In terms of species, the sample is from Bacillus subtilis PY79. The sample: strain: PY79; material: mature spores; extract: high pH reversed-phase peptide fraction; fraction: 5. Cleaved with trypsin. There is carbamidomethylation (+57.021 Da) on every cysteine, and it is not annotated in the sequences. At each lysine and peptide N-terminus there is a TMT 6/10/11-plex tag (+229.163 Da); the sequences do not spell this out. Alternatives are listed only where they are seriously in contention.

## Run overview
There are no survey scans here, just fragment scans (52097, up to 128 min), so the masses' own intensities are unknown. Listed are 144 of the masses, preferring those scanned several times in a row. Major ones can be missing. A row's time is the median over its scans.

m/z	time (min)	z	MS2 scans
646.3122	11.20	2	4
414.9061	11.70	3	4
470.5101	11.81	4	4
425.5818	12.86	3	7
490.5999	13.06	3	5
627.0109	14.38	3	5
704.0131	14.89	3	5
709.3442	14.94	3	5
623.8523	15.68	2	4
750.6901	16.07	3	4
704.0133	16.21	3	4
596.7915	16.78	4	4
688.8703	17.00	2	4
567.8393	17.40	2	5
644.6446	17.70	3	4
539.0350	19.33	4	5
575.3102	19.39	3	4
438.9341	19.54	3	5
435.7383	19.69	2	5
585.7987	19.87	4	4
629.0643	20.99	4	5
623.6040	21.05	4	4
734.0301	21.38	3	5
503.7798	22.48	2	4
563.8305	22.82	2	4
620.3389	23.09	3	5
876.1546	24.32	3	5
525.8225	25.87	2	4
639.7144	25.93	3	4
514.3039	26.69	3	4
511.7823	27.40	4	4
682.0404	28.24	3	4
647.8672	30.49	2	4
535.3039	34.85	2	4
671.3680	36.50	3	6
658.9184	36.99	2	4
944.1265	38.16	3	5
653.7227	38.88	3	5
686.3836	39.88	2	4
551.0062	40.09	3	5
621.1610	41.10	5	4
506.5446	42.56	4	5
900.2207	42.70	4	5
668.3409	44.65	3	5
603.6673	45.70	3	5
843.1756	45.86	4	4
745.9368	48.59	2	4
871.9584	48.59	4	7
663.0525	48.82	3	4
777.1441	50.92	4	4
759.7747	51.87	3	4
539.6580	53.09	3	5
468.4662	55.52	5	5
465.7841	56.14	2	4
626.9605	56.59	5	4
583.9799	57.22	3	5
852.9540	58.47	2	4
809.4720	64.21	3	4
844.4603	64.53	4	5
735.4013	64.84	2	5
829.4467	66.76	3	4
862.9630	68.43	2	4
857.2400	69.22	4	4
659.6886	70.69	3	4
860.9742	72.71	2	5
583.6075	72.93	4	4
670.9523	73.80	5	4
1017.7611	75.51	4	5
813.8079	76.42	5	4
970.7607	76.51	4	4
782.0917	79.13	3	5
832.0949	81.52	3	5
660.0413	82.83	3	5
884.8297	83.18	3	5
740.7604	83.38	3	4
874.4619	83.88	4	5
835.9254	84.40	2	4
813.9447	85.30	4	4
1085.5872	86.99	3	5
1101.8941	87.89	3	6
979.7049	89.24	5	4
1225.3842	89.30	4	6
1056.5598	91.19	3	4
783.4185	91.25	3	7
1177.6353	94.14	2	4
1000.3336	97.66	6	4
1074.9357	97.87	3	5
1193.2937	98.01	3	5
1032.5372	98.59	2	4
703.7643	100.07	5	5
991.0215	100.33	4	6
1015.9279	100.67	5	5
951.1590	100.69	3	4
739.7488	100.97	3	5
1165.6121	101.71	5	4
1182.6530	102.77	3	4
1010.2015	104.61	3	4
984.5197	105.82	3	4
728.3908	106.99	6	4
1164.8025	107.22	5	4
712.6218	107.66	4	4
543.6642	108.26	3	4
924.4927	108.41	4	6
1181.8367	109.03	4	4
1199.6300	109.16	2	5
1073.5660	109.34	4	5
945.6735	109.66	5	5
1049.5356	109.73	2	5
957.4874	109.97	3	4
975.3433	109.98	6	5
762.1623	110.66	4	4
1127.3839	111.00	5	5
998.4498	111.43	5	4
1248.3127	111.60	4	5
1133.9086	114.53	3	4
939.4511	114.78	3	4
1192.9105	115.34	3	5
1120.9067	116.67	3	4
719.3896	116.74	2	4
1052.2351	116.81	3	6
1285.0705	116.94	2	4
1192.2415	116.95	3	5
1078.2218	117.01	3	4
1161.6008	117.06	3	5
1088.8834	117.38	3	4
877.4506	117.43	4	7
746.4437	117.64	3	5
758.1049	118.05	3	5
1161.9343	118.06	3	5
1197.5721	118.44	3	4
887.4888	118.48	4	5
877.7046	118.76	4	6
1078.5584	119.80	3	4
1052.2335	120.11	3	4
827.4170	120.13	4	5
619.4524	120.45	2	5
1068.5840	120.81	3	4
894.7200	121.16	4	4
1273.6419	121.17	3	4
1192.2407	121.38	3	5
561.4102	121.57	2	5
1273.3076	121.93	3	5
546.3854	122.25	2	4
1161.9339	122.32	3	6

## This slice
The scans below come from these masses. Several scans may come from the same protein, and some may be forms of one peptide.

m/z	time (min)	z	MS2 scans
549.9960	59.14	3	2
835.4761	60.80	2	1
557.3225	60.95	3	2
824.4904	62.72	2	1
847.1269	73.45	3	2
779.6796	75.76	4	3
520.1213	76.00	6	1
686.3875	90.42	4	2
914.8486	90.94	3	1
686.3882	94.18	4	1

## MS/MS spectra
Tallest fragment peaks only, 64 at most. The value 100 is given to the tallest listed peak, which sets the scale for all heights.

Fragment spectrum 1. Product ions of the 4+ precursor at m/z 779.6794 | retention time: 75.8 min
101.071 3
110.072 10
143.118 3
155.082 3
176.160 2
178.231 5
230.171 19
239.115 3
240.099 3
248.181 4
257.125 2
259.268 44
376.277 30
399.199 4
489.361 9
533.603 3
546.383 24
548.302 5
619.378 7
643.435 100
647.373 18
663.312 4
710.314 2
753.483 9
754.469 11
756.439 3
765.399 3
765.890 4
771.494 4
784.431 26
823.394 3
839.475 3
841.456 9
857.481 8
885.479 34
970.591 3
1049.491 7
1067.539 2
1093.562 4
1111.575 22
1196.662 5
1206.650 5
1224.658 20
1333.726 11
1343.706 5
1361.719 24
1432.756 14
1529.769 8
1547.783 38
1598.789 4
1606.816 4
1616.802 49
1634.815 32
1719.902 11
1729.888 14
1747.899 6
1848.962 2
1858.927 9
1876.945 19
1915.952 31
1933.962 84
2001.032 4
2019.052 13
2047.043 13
Annotation: 376.277 is y1, 489.361 is y2, 546.383 is y3, 643.435 is y4, 771.494 is y5, 970.591 is y7, 548.302 is b4, 647.373 is b5, 784.431 is b6, 885.479 is b7, 1111.575 is b9, 1224.658 is b10, 1361.719 is b11, 1432.756 is b12, 1547.783 is b13, 1634.815 is b14, 1747.899 is b15, 1876.945 is b16, 1933.962 is b17, 2047.043 is b18, 754.469 is y5-NH3, 1093.562 is b9-H2O, 1206.650 is b10-H2O, 1343.706 is b11-H2O, 1529.769 is b13-H2O, 1616.802 is b14-H2O, 1729.888 is b15-H2O, 1858.927 is b16-H2O, 1915.952 is b17-H2O, 619.378 is a5, 756.439 is a6, 857.481 is a7, 1196.662 is a10, 1333.726 is a11, 1606.816 is a14, 1719.902 is a15, 2019.052 is a18, 155.082 is int PG, 239.115 is int HT, 257.125 is int QQ, 663.312 is int PELHAD, 101.071 is immonium Q, 110.072 is immonium H, 230.171 is whole tag
Possible identities:
1) FGGGVHTPELHADSLEGLVAQQPGIK - firm
Source protein: Pyruvate dehydrogenase E1 component subunit beta (pdhB, P21882)

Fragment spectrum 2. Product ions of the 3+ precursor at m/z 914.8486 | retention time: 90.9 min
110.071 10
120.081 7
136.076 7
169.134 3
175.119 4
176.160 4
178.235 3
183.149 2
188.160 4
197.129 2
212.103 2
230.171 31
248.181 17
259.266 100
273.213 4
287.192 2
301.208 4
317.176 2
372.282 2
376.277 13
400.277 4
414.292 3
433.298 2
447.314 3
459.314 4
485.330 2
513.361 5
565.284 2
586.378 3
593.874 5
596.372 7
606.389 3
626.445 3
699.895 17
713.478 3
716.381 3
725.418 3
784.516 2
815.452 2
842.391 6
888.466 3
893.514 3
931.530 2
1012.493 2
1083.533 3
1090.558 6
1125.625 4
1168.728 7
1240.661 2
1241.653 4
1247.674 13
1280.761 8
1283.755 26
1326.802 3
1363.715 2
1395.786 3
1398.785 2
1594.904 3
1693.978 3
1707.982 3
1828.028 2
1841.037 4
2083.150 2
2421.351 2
Annotation: 376.277 is y1, 287.192 is b1, 400.277 is b2, 513.361 is b3, 626.445 is b4, 713.478 is b5, 784.516 is b6, 1168.728 is b9, 1283.755 is b10, 1398.785 is b11, 699.895 is b11^2, 1594.904 is b13, 1693.978 is b14, 1841.037 is b15, 459.314 is y2-CH4SO, 596.372 is y3-CH4SO, 725.418 is y4-CH4SO, 1280.761 is y9-CH4SO, 1395.786 is y10-CH4SO, 372.282 is a2, 893.514 is prec-CH4SO^3, 110.071 is immonium H, 120.081 is immonium F, 230.171 is whole tag
Possible identities:
1) GLLISAIRDN(deam)DPVVFLEHM(ox)K - firm
Source protein: Pyruvate dehydrogenase E1 component subunit beta (pdhB, P21882)

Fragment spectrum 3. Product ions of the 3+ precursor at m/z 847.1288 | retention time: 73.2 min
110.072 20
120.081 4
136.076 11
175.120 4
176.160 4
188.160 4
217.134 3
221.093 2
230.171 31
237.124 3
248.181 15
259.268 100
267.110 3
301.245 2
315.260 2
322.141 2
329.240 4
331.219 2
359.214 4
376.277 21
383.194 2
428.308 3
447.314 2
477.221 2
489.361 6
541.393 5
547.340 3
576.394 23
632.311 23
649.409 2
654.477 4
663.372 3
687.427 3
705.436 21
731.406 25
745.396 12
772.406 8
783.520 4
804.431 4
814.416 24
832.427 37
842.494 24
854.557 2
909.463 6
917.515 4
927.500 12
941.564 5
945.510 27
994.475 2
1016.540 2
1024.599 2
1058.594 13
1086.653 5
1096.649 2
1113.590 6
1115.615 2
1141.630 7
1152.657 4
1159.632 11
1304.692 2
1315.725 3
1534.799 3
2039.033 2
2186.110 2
Annotation: 376.277 is y1, 489.361 is y2, 576.394 is y3, 705.436 is y4, 842.494 is y5, 941.564 is y6, 359.214 is b1, 632.311 is b4, 745.396 is b5, 832.427 is b6, 945.510 is b7, 1058.594 is b8, 687.427 is y4-H2O, 1024.599 is y7-CH4SO, 1152.657 is y9-CH4SO, 1315.725 is y10-CH4SO, 814.416 is b6-H2O, 927.500 is b7-H2O, 1141.630 is b9-H2O, 1304.692 is b10-H2O, 331.219 is a1, 804.431 is a6, 917.515 is a7, 221.093 is int YG, 267.110 is int HE, 322.141 is int TYG, 110.072 is immonium H, 136.076 is immonium Y, 230.171 is whole tag
Possible identities:
1) EGTDLSIITYGAM(ox)VHESLK via the M+1 peak - firm
Source protein: Pyruvate dehydrogenase E1 component subunit beta (pdhB, P21882)

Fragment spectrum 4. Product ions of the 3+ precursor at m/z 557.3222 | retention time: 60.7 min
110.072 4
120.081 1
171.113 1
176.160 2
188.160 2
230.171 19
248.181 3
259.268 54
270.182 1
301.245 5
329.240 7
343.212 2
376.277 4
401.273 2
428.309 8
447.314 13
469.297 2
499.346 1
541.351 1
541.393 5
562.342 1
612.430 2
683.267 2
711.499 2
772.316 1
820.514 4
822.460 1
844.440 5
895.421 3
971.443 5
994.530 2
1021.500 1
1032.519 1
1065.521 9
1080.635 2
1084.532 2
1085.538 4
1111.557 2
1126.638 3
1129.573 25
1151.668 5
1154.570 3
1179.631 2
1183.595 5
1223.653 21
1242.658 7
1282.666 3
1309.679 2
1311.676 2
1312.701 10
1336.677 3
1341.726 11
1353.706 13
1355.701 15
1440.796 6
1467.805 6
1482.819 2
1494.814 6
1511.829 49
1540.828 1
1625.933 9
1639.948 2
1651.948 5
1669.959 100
Annotation: 376.277 is y1, 447.314 is y2, 844.440 is y5, 1032.519 is y7, 1129.573 is y8, 1242.658 is y9, 1341.726 is y10, 329.240 is b1, 428.309 is b2, 541.393 is b3, 1223.653 is b9, 1111.557 is y8-H2O, 301.245 is a1, 1669.959 is prec, 683.267 is int PSTPYD(na), 230.171 is whole tag
Possible identities:
1) VVIPSTPYDAK plus a sodium ion in place of a proton (+21.982 Da), site not determined - good
Source protein: Pyruvate dehydrogenase E1 component subunit beta (pdhB, P21882)

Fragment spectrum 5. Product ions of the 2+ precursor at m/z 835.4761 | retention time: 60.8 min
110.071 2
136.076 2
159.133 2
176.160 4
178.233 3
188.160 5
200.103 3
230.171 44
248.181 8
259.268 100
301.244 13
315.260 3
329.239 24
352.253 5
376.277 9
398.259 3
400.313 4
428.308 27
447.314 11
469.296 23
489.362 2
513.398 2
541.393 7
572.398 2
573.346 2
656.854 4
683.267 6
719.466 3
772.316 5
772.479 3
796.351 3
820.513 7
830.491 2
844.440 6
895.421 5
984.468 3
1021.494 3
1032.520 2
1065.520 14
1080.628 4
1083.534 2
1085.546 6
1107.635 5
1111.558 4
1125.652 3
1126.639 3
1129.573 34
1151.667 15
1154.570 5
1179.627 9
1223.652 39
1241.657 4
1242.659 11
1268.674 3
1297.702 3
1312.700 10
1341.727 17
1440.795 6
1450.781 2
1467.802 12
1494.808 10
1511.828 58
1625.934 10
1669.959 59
The same neutral mass as scan 4, at another charge and at about the same time. The peaks in common include scan 4's b9, y1, y2, y5, y7, y8, y9 and y10.
Annotation: 376.277 is y1, 447.314 is y2, 844.440 is y5, 1032.520 is y7, 1129.573 is y8, 1242.659 is y9, 1341.727 is y10, 329.239 is b1, 428.308 is b2, 541.393 is b3, 1223.652 is b9, 1111.558 is y8-H2O, 301.244 is a1, 400.313 is a2, 513.398 is a3, 1669.959 is prec, 683.267 is int PSTPYD(na), 136.076 is immonium Y, 230.171 is whole tag
Possible identities:
1) VVIPSTPYDAK with a sodium ion in place of a proton (+21.982 Da); the site is not settled - good
Source protein: Pyruvate dehydrogenase E1 component subunit beta (pdhB, P21882)

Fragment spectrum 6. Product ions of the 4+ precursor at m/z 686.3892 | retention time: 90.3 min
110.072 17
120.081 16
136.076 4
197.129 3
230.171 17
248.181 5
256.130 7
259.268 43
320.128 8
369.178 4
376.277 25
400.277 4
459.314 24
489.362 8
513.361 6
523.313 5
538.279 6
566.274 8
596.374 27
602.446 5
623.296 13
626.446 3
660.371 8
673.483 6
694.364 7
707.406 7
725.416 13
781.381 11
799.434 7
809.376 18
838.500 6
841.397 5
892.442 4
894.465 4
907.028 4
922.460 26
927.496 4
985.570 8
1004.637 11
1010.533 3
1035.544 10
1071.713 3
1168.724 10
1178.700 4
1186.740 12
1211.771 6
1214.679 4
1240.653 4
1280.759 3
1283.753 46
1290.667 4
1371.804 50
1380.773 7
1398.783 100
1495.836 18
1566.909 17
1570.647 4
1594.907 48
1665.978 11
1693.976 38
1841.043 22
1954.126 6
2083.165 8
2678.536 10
The same neutral mass as scan 2, at another charge. The peaks in common include scan 2's b4, b9, b10, b11, b13, b14, b15 and y1.
Annotation: 376.277 is y1, 523.313 is y2, 660.371 is y3, 400.277 is b2, 513.361 is b3, 626.446 is b4, 1168.724 is b9, 1283.753 is b10, 1398.783 is b11, 1495.836 is b12, 1594.907 is b13, 1693.976 is b14, 1841.043 is b15, 1954.126 is b16, 2083.165 is b17, 459.314 is y2-CH4SO, 596.374 is y3-CH4SO, 725.416 is y4-CH4SO, 838.500 is y5-CH4SO, 985.570 is y6-CH4SO, 1280.759 is y9-CH4SO, 1380.773 is b11-H2O, 1566.909 is a13, 1665.978 is a14, 197.129 is int PV, 110.072 is immonium H, 120.081 is immonium F, 230.171 is whole tag
Possible identities:
1) GLLISAIRDN(deam)DPVVFLEHM(ox)K - firm
Source protein: Pyruvate dehydrogenase E1 component subunit beta (pdhB, P21882)

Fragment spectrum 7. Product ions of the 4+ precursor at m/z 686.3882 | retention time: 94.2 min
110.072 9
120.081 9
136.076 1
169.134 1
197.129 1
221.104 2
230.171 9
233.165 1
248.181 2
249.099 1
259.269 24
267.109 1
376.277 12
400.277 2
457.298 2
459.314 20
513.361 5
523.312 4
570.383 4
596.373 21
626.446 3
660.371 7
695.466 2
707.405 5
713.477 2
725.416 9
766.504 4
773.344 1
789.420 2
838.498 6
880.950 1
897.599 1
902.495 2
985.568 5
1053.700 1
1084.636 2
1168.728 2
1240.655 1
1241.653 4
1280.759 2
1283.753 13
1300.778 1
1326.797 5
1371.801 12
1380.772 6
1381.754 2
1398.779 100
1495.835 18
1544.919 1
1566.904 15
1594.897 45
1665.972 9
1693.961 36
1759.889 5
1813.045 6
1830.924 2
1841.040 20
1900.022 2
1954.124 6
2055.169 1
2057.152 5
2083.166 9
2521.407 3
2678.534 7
Same neutral mass as scan 2, at another charge, but 3 min later. Recurring here: scan 2's b5, b9, b10, b11, b13, b14, b15 and y1.
Annotation: 376.277 is y1, 523.312 is y2, 660.371 is y3, 789.420 is y4, 902.495 is y5, 400.277 is b2, 513.361 is b3, 626.446 is b4, 713.477 is b5, 897.599 is b7, 1053.700 is b8, 1168.728 is b9, 1283.753 is b10, 1398.779 is b11, 1495.835 is b12, 1594.897 is b13, 1693.961 is b14, 1841.040 is b15, 1954.124 is b16, 2083.166 is b17, 459.314 is y2-CH4SO, 596.373 is y3-CH4SO, 725.416 is y4-CH4SO, 838.498 is y5-CH4SO, 985.568 is y6-CH4SO, 1084.636 is y7-CH4SO, 1280.759 is y9-CH4SO, 695.466 is b5-H2O, 766.504 is b6-H2O, 1380.772 is b11-H2O, 1381.754 is b11-NH3, 1566.904 is a13, 1665.972 is a14, 1813.045 is a15, 2055.169 is a17, 169.134 is int PV-CO, 197.129 is int PV, 249.099 is int EH-H2O, 267.109 is int EH, 110.072 is immonium H, 120.081 is immonium F, 230.171 is whole tag
Possible identities:
1) GLLISAIRDN(deam)DPVVFLEHM(ox)K - firm
Source protein: Pyruvate dehydrogenase E1 component subunit beta (pdhB, P21882)

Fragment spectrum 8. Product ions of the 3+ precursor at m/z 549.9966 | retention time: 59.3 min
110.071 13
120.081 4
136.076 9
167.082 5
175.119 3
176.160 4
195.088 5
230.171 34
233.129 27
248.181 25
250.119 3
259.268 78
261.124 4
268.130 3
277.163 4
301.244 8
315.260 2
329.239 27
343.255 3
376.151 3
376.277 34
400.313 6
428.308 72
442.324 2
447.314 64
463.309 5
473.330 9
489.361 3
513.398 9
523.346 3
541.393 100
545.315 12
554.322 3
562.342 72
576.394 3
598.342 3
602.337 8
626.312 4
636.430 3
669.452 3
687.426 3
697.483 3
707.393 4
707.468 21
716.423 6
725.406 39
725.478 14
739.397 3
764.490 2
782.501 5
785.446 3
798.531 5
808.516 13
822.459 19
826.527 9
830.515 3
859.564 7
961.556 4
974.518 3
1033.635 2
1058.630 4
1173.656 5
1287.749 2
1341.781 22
Compared with scan 5, the neutral mass is about 21.97 Da lighter. The peaks in common include scan 5's b1, b2, b3, y1 and y2. Shifted by that mass: scan 5's y5 to 822.459.
Annotation: 376.277 is y1, 447.314 is y2, 562.342 is y3, 725.406 is y4, 822.459 is y5, 329.239 is b1, 428.308 is b2, 541.393 is b3, 725.478 is b5, 826.527 is b6, 545.315 is y3-NH3, 707.393 is y4-H2O, 707.468 is b5-H2O, 808.516 is b6-H2O, 301.244 is a1, 400.313 is a2, 513.398 is a3, 697.483 is a5, 798.531 is a6, 233.129 is int PY-CO, 261.124 is int PY, 376.151 is int PYD, 136.076 is immonium Y, 230.171 is whole tag
Possible identities:
1) VVIPSTPYDAK - firm
Source protein: Pyruvate dehydrogenase E1 component subunit beta (pdhB, P21882)
Likely interfering peptide: KQDIDDM(ox)IELFK/4 at m/z 550.32, with 523.346 is y2, 636.430 is y3, 830.515 is b3, 1058.630 is b5, 1173.656 is b6

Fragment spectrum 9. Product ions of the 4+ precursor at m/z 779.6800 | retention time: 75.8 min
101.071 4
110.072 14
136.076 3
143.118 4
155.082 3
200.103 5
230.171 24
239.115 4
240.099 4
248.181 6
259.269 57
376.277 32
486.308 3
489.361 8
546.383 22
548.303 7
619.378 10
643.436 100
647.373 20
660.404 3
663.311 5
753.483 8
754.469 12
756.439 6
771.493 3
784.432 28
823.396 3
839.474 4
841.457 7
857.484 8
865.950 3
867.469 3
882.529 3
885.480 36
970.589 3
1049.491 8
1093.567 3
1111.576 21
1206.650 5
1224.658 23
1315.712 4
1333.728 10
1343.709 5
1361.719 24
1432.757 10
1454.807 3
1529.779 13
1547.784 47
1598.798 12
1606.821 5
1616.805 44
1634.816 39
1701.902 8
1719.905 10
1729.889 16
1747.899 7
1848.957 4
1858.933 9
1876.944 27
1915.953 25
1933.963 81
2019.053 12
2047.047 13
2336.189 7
Same precursor as scan 1 and at about the same time. The peaks in common include scan 1's b17, b18, y1, y2, y3, y4, y5 and y7.
Annotation: 376.277 is y1, 489.361 is y2, 546.383 is y3, 643.436 is y4, 771.493 is y5, 970.589 is y7, 548.303 is b4, 647.373 is b5, 784.432 is b6, 885.480 is b7, 1111.576 is b9, 1224.658 is b10, 1361.719 is b11, 1432.757 is b12, 1547.784 is b13, 1634.816 is b14, 1747.899 is b15, 1876.944 is b16, 1933.963 is b17, 2047.047 is b18, 754.469 is y5-NH3, 882.529 is y6-NH3, 867.469 is b7-H2O, 1093.567 is b9-H2O, 1206.650 is b10-H2O, 1343.709 is b11-H2O, 1529.779 is b13-H2O, 1616.805 is b14-H2O, 1729.889 is b15-H2O, 1858.933 is b16-H2O, 1915.953 is b17-H2O, 619.378 is a5, 756.439 is a6, 857.484 is a7, 1333.728 is a11, 1606.821 is a14, 1719.905 is a15, 1848.957 is a16, 2019.053 is a18, 155.082 is int PG, 200.103 is int AQ, 239.115 is int HT, 663.311 is int PELHAD, 101.071 is immonium Q, 110.072 is immonium H, 230.171 is whole tag
Possible identities:
1) FGGGVHTPELHADSLEGLVAQQPGIK - firm
Source protein: Pyruvate dehydrogenase E1 component subunit beta (pdhB, P21882)

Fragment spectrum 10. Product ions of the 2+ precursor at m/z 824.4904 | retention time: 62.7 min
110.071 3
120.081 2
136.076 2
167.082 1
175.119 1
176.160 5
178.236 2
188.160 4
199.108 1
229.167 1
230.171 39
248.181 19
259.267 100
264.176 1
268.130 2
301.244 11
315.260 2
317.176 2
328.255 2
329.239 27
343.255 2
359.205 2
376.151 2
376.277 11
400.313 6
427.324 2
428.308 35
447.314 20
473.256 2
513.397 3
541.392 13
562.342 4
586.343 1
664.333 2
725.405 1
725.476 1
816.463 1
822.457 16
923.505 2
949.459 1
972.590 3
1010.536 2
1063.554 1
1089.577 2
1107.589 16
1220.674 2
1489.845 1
The same neutral mass as scan 8, in a different charge state, but 3 min later. Shared peaks include that scan's b2, b3, b5, y1, y2, y3, y4 and y5.
Annotation: 376.277 is y1, 447.314 is y2, 562.342 is y3, 725.405 is y4, 822.457 is y5, 923.505 is y6, 1010.536 is y7, 1107.589 is y8, 1220.674 is y9, 329.239 is b1, 428.308 is b2, 541.392 is b3, 725.476 is b5, 1089.577 is y8-H2O, 301.244 is a1, 400.313 is a2, 513.397 is a3, 199.108 is int TP, 376.151 is int PYD, 136.076 is immonium Y, 230.171 is whole tag
Possible identities:
1) VVIPSTPYDAK - firm
Source protein: Pyruvate dehydrogenase E1 component subunit beta (pdhB, P21882)

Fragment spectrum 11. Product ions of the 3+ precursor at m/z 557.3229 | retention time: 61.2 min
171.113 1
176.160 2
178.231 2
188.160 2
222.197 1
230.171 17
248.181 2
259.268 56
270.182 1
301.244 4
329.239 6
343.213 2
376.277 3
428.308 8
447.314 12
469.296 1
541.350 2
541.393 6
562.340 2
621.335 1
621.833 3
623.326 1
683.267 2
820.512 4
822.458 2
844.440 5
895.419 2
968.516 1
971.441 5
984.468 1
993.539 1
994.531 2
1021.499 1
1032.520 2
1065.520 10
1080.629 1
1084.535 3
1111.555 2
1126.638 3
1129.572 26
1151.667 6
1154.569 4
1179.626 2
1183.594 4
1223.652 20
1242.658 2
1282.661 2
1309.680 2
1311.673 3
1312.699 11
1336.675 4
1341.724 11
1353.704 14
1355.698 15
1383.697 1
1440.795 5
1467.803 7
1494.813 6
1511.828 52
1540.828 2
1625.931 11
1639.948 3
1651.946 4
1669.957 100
Same precursor as scan 4. Shared peaks include that scan's b9, y1, y2, y5, y7, y8, y9 and y10.
Annotation: 376.277 is y1, 447.314 is y2, 844.440 is y5, 1032.520 is y7, 1129.572 is y8, 1242.658 is y9, 621.833 is y9^2, 1341.724 is y10, 329.239 is b1, 428.308 is b2, 541.393 is b3, 1223.652 is b9, 1111.555 is y8-H2O, 301.244 is a1, 1669.957 is prec, 683.267 is int PSTPYD(na), 230.171 is whole tag
Possible identities:
1) VVIPSTPYDAK, carrying a sodium ion in place of a proton (+21.982 Da) at an undetermined site - good
Source protein: Pyruvate dehydrogenase E1 component subunit beta (pdhB, P21882)

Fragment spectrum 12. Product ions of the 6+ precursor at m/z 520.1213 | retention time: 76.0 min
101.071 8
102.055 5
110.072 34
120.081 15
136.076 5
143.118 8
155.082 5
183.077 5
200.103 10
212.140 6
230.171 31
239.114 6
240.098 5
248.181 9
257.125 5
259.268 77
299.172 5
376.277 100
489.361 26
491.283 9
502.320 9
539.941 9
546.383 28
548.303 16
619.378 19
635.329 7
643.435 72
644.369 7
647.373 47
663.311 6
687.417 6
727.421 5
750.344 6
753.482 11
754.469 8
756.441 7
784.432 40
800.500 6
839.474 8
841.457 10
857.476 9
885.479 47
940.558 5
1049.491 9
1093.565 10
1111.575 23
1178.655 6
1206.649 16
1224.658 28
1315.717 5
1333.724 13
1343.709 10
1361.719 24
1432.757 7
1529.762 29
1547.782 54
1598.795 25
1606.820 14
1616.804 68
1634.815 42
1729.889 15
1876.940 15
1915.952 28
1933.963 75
The same neutral mass as scan 1, in a different charge state and at about the same time. Shared peaks include that scan's b13, b14, b16, b17, y1, y2, y3 and y4.
Annotation: 376.277 is y1, 489.361 is y2, 546.383 is y3, 643.435 is y4, 491.283 is b3, 548.303 is b4, 647.373 is b5, 784.432 is b6, 885.479 is b7, 1111.575 is b9, 1224.658 is b10, 1361.719 is b11, 1432.757 is b12, 1547.782 is b13, 1634.815 is b14, 1876.940 is b16, 1933.963 is b17, 754.469 is y5-NH3, 1093.565 is b9-H2O, 1206.649 is b10-H2O, 1343.709 is b11-H2O, 1529.762 is b13-H2O, 1616.804 is b14-H2O, 1729.889 is b15-H2O, 1915.952 is b17-H2O, 619.378 is a5, 756.441 is a6, 1333.724 is a11, 1606.820 is a14, 155.082 is int PG, 200.103 is int AQ, 239.114 is int HT, 257.125 is int QQ, 299.172 is int VAQ, 663.311 is int PELHAD, 101.071 is immonium Q, 102.055 is immonium E, 110.072 is immonium H, 120.081 is immonium F, 230.171 is whole tag
Possible identities:
1) FGGGVHTPELHADSLEGLVAQQPGIK - firm
Source protein: Pyruvate dehydrogenase E1 component subunit beta (pdhB, P21882)

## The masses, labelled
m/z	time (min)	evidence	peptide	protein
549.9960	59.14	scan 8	VVIPSTPYDAK	pdhB
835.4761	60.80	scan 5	VVIPSTPYDAK, carrying a sodium ion in place of a proton (+21.982 Da) at an undetermined site	pdhB
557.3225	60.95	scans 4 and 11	VVIPSTPYDAK plus a sodium ion in place of a proton (+21.982 Da), site not determined	pdhB
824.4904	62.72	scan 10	VVIPSTPYDAK	pdhB
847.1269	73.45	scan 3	EGTDLSIITYGAM(ox)VHESLK via the M+1 peak	pdhB
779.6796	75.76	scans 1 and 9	FGGGVHTPELHADSLEGLVAQQPGIK	pdhB
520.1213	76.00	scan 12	FGGGVHTPELHADSLEGLVAQQPGIK	pdhB
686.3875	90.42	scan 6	GLLISAIRDN(deam)DPVVFLEHM(ox)K	pdhB
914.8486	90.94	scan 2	GLLISAIRDN(deam)DPVVFLEHM(ox)K	pdhB
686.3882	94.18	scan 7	GLLISAIRDN(deam)DPVVFLEHM(ox)K	pdhB

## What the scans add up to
- Scans 1, 2, 3, 4, 5, 6, 7, 8, 9, 10, 11 and 12: 4 peptides of Pyruvate dehydrogenase E1 component subunit beta (pdhB, P21882). These scans cover residues 119-175 and 201-219 of its 325 residues.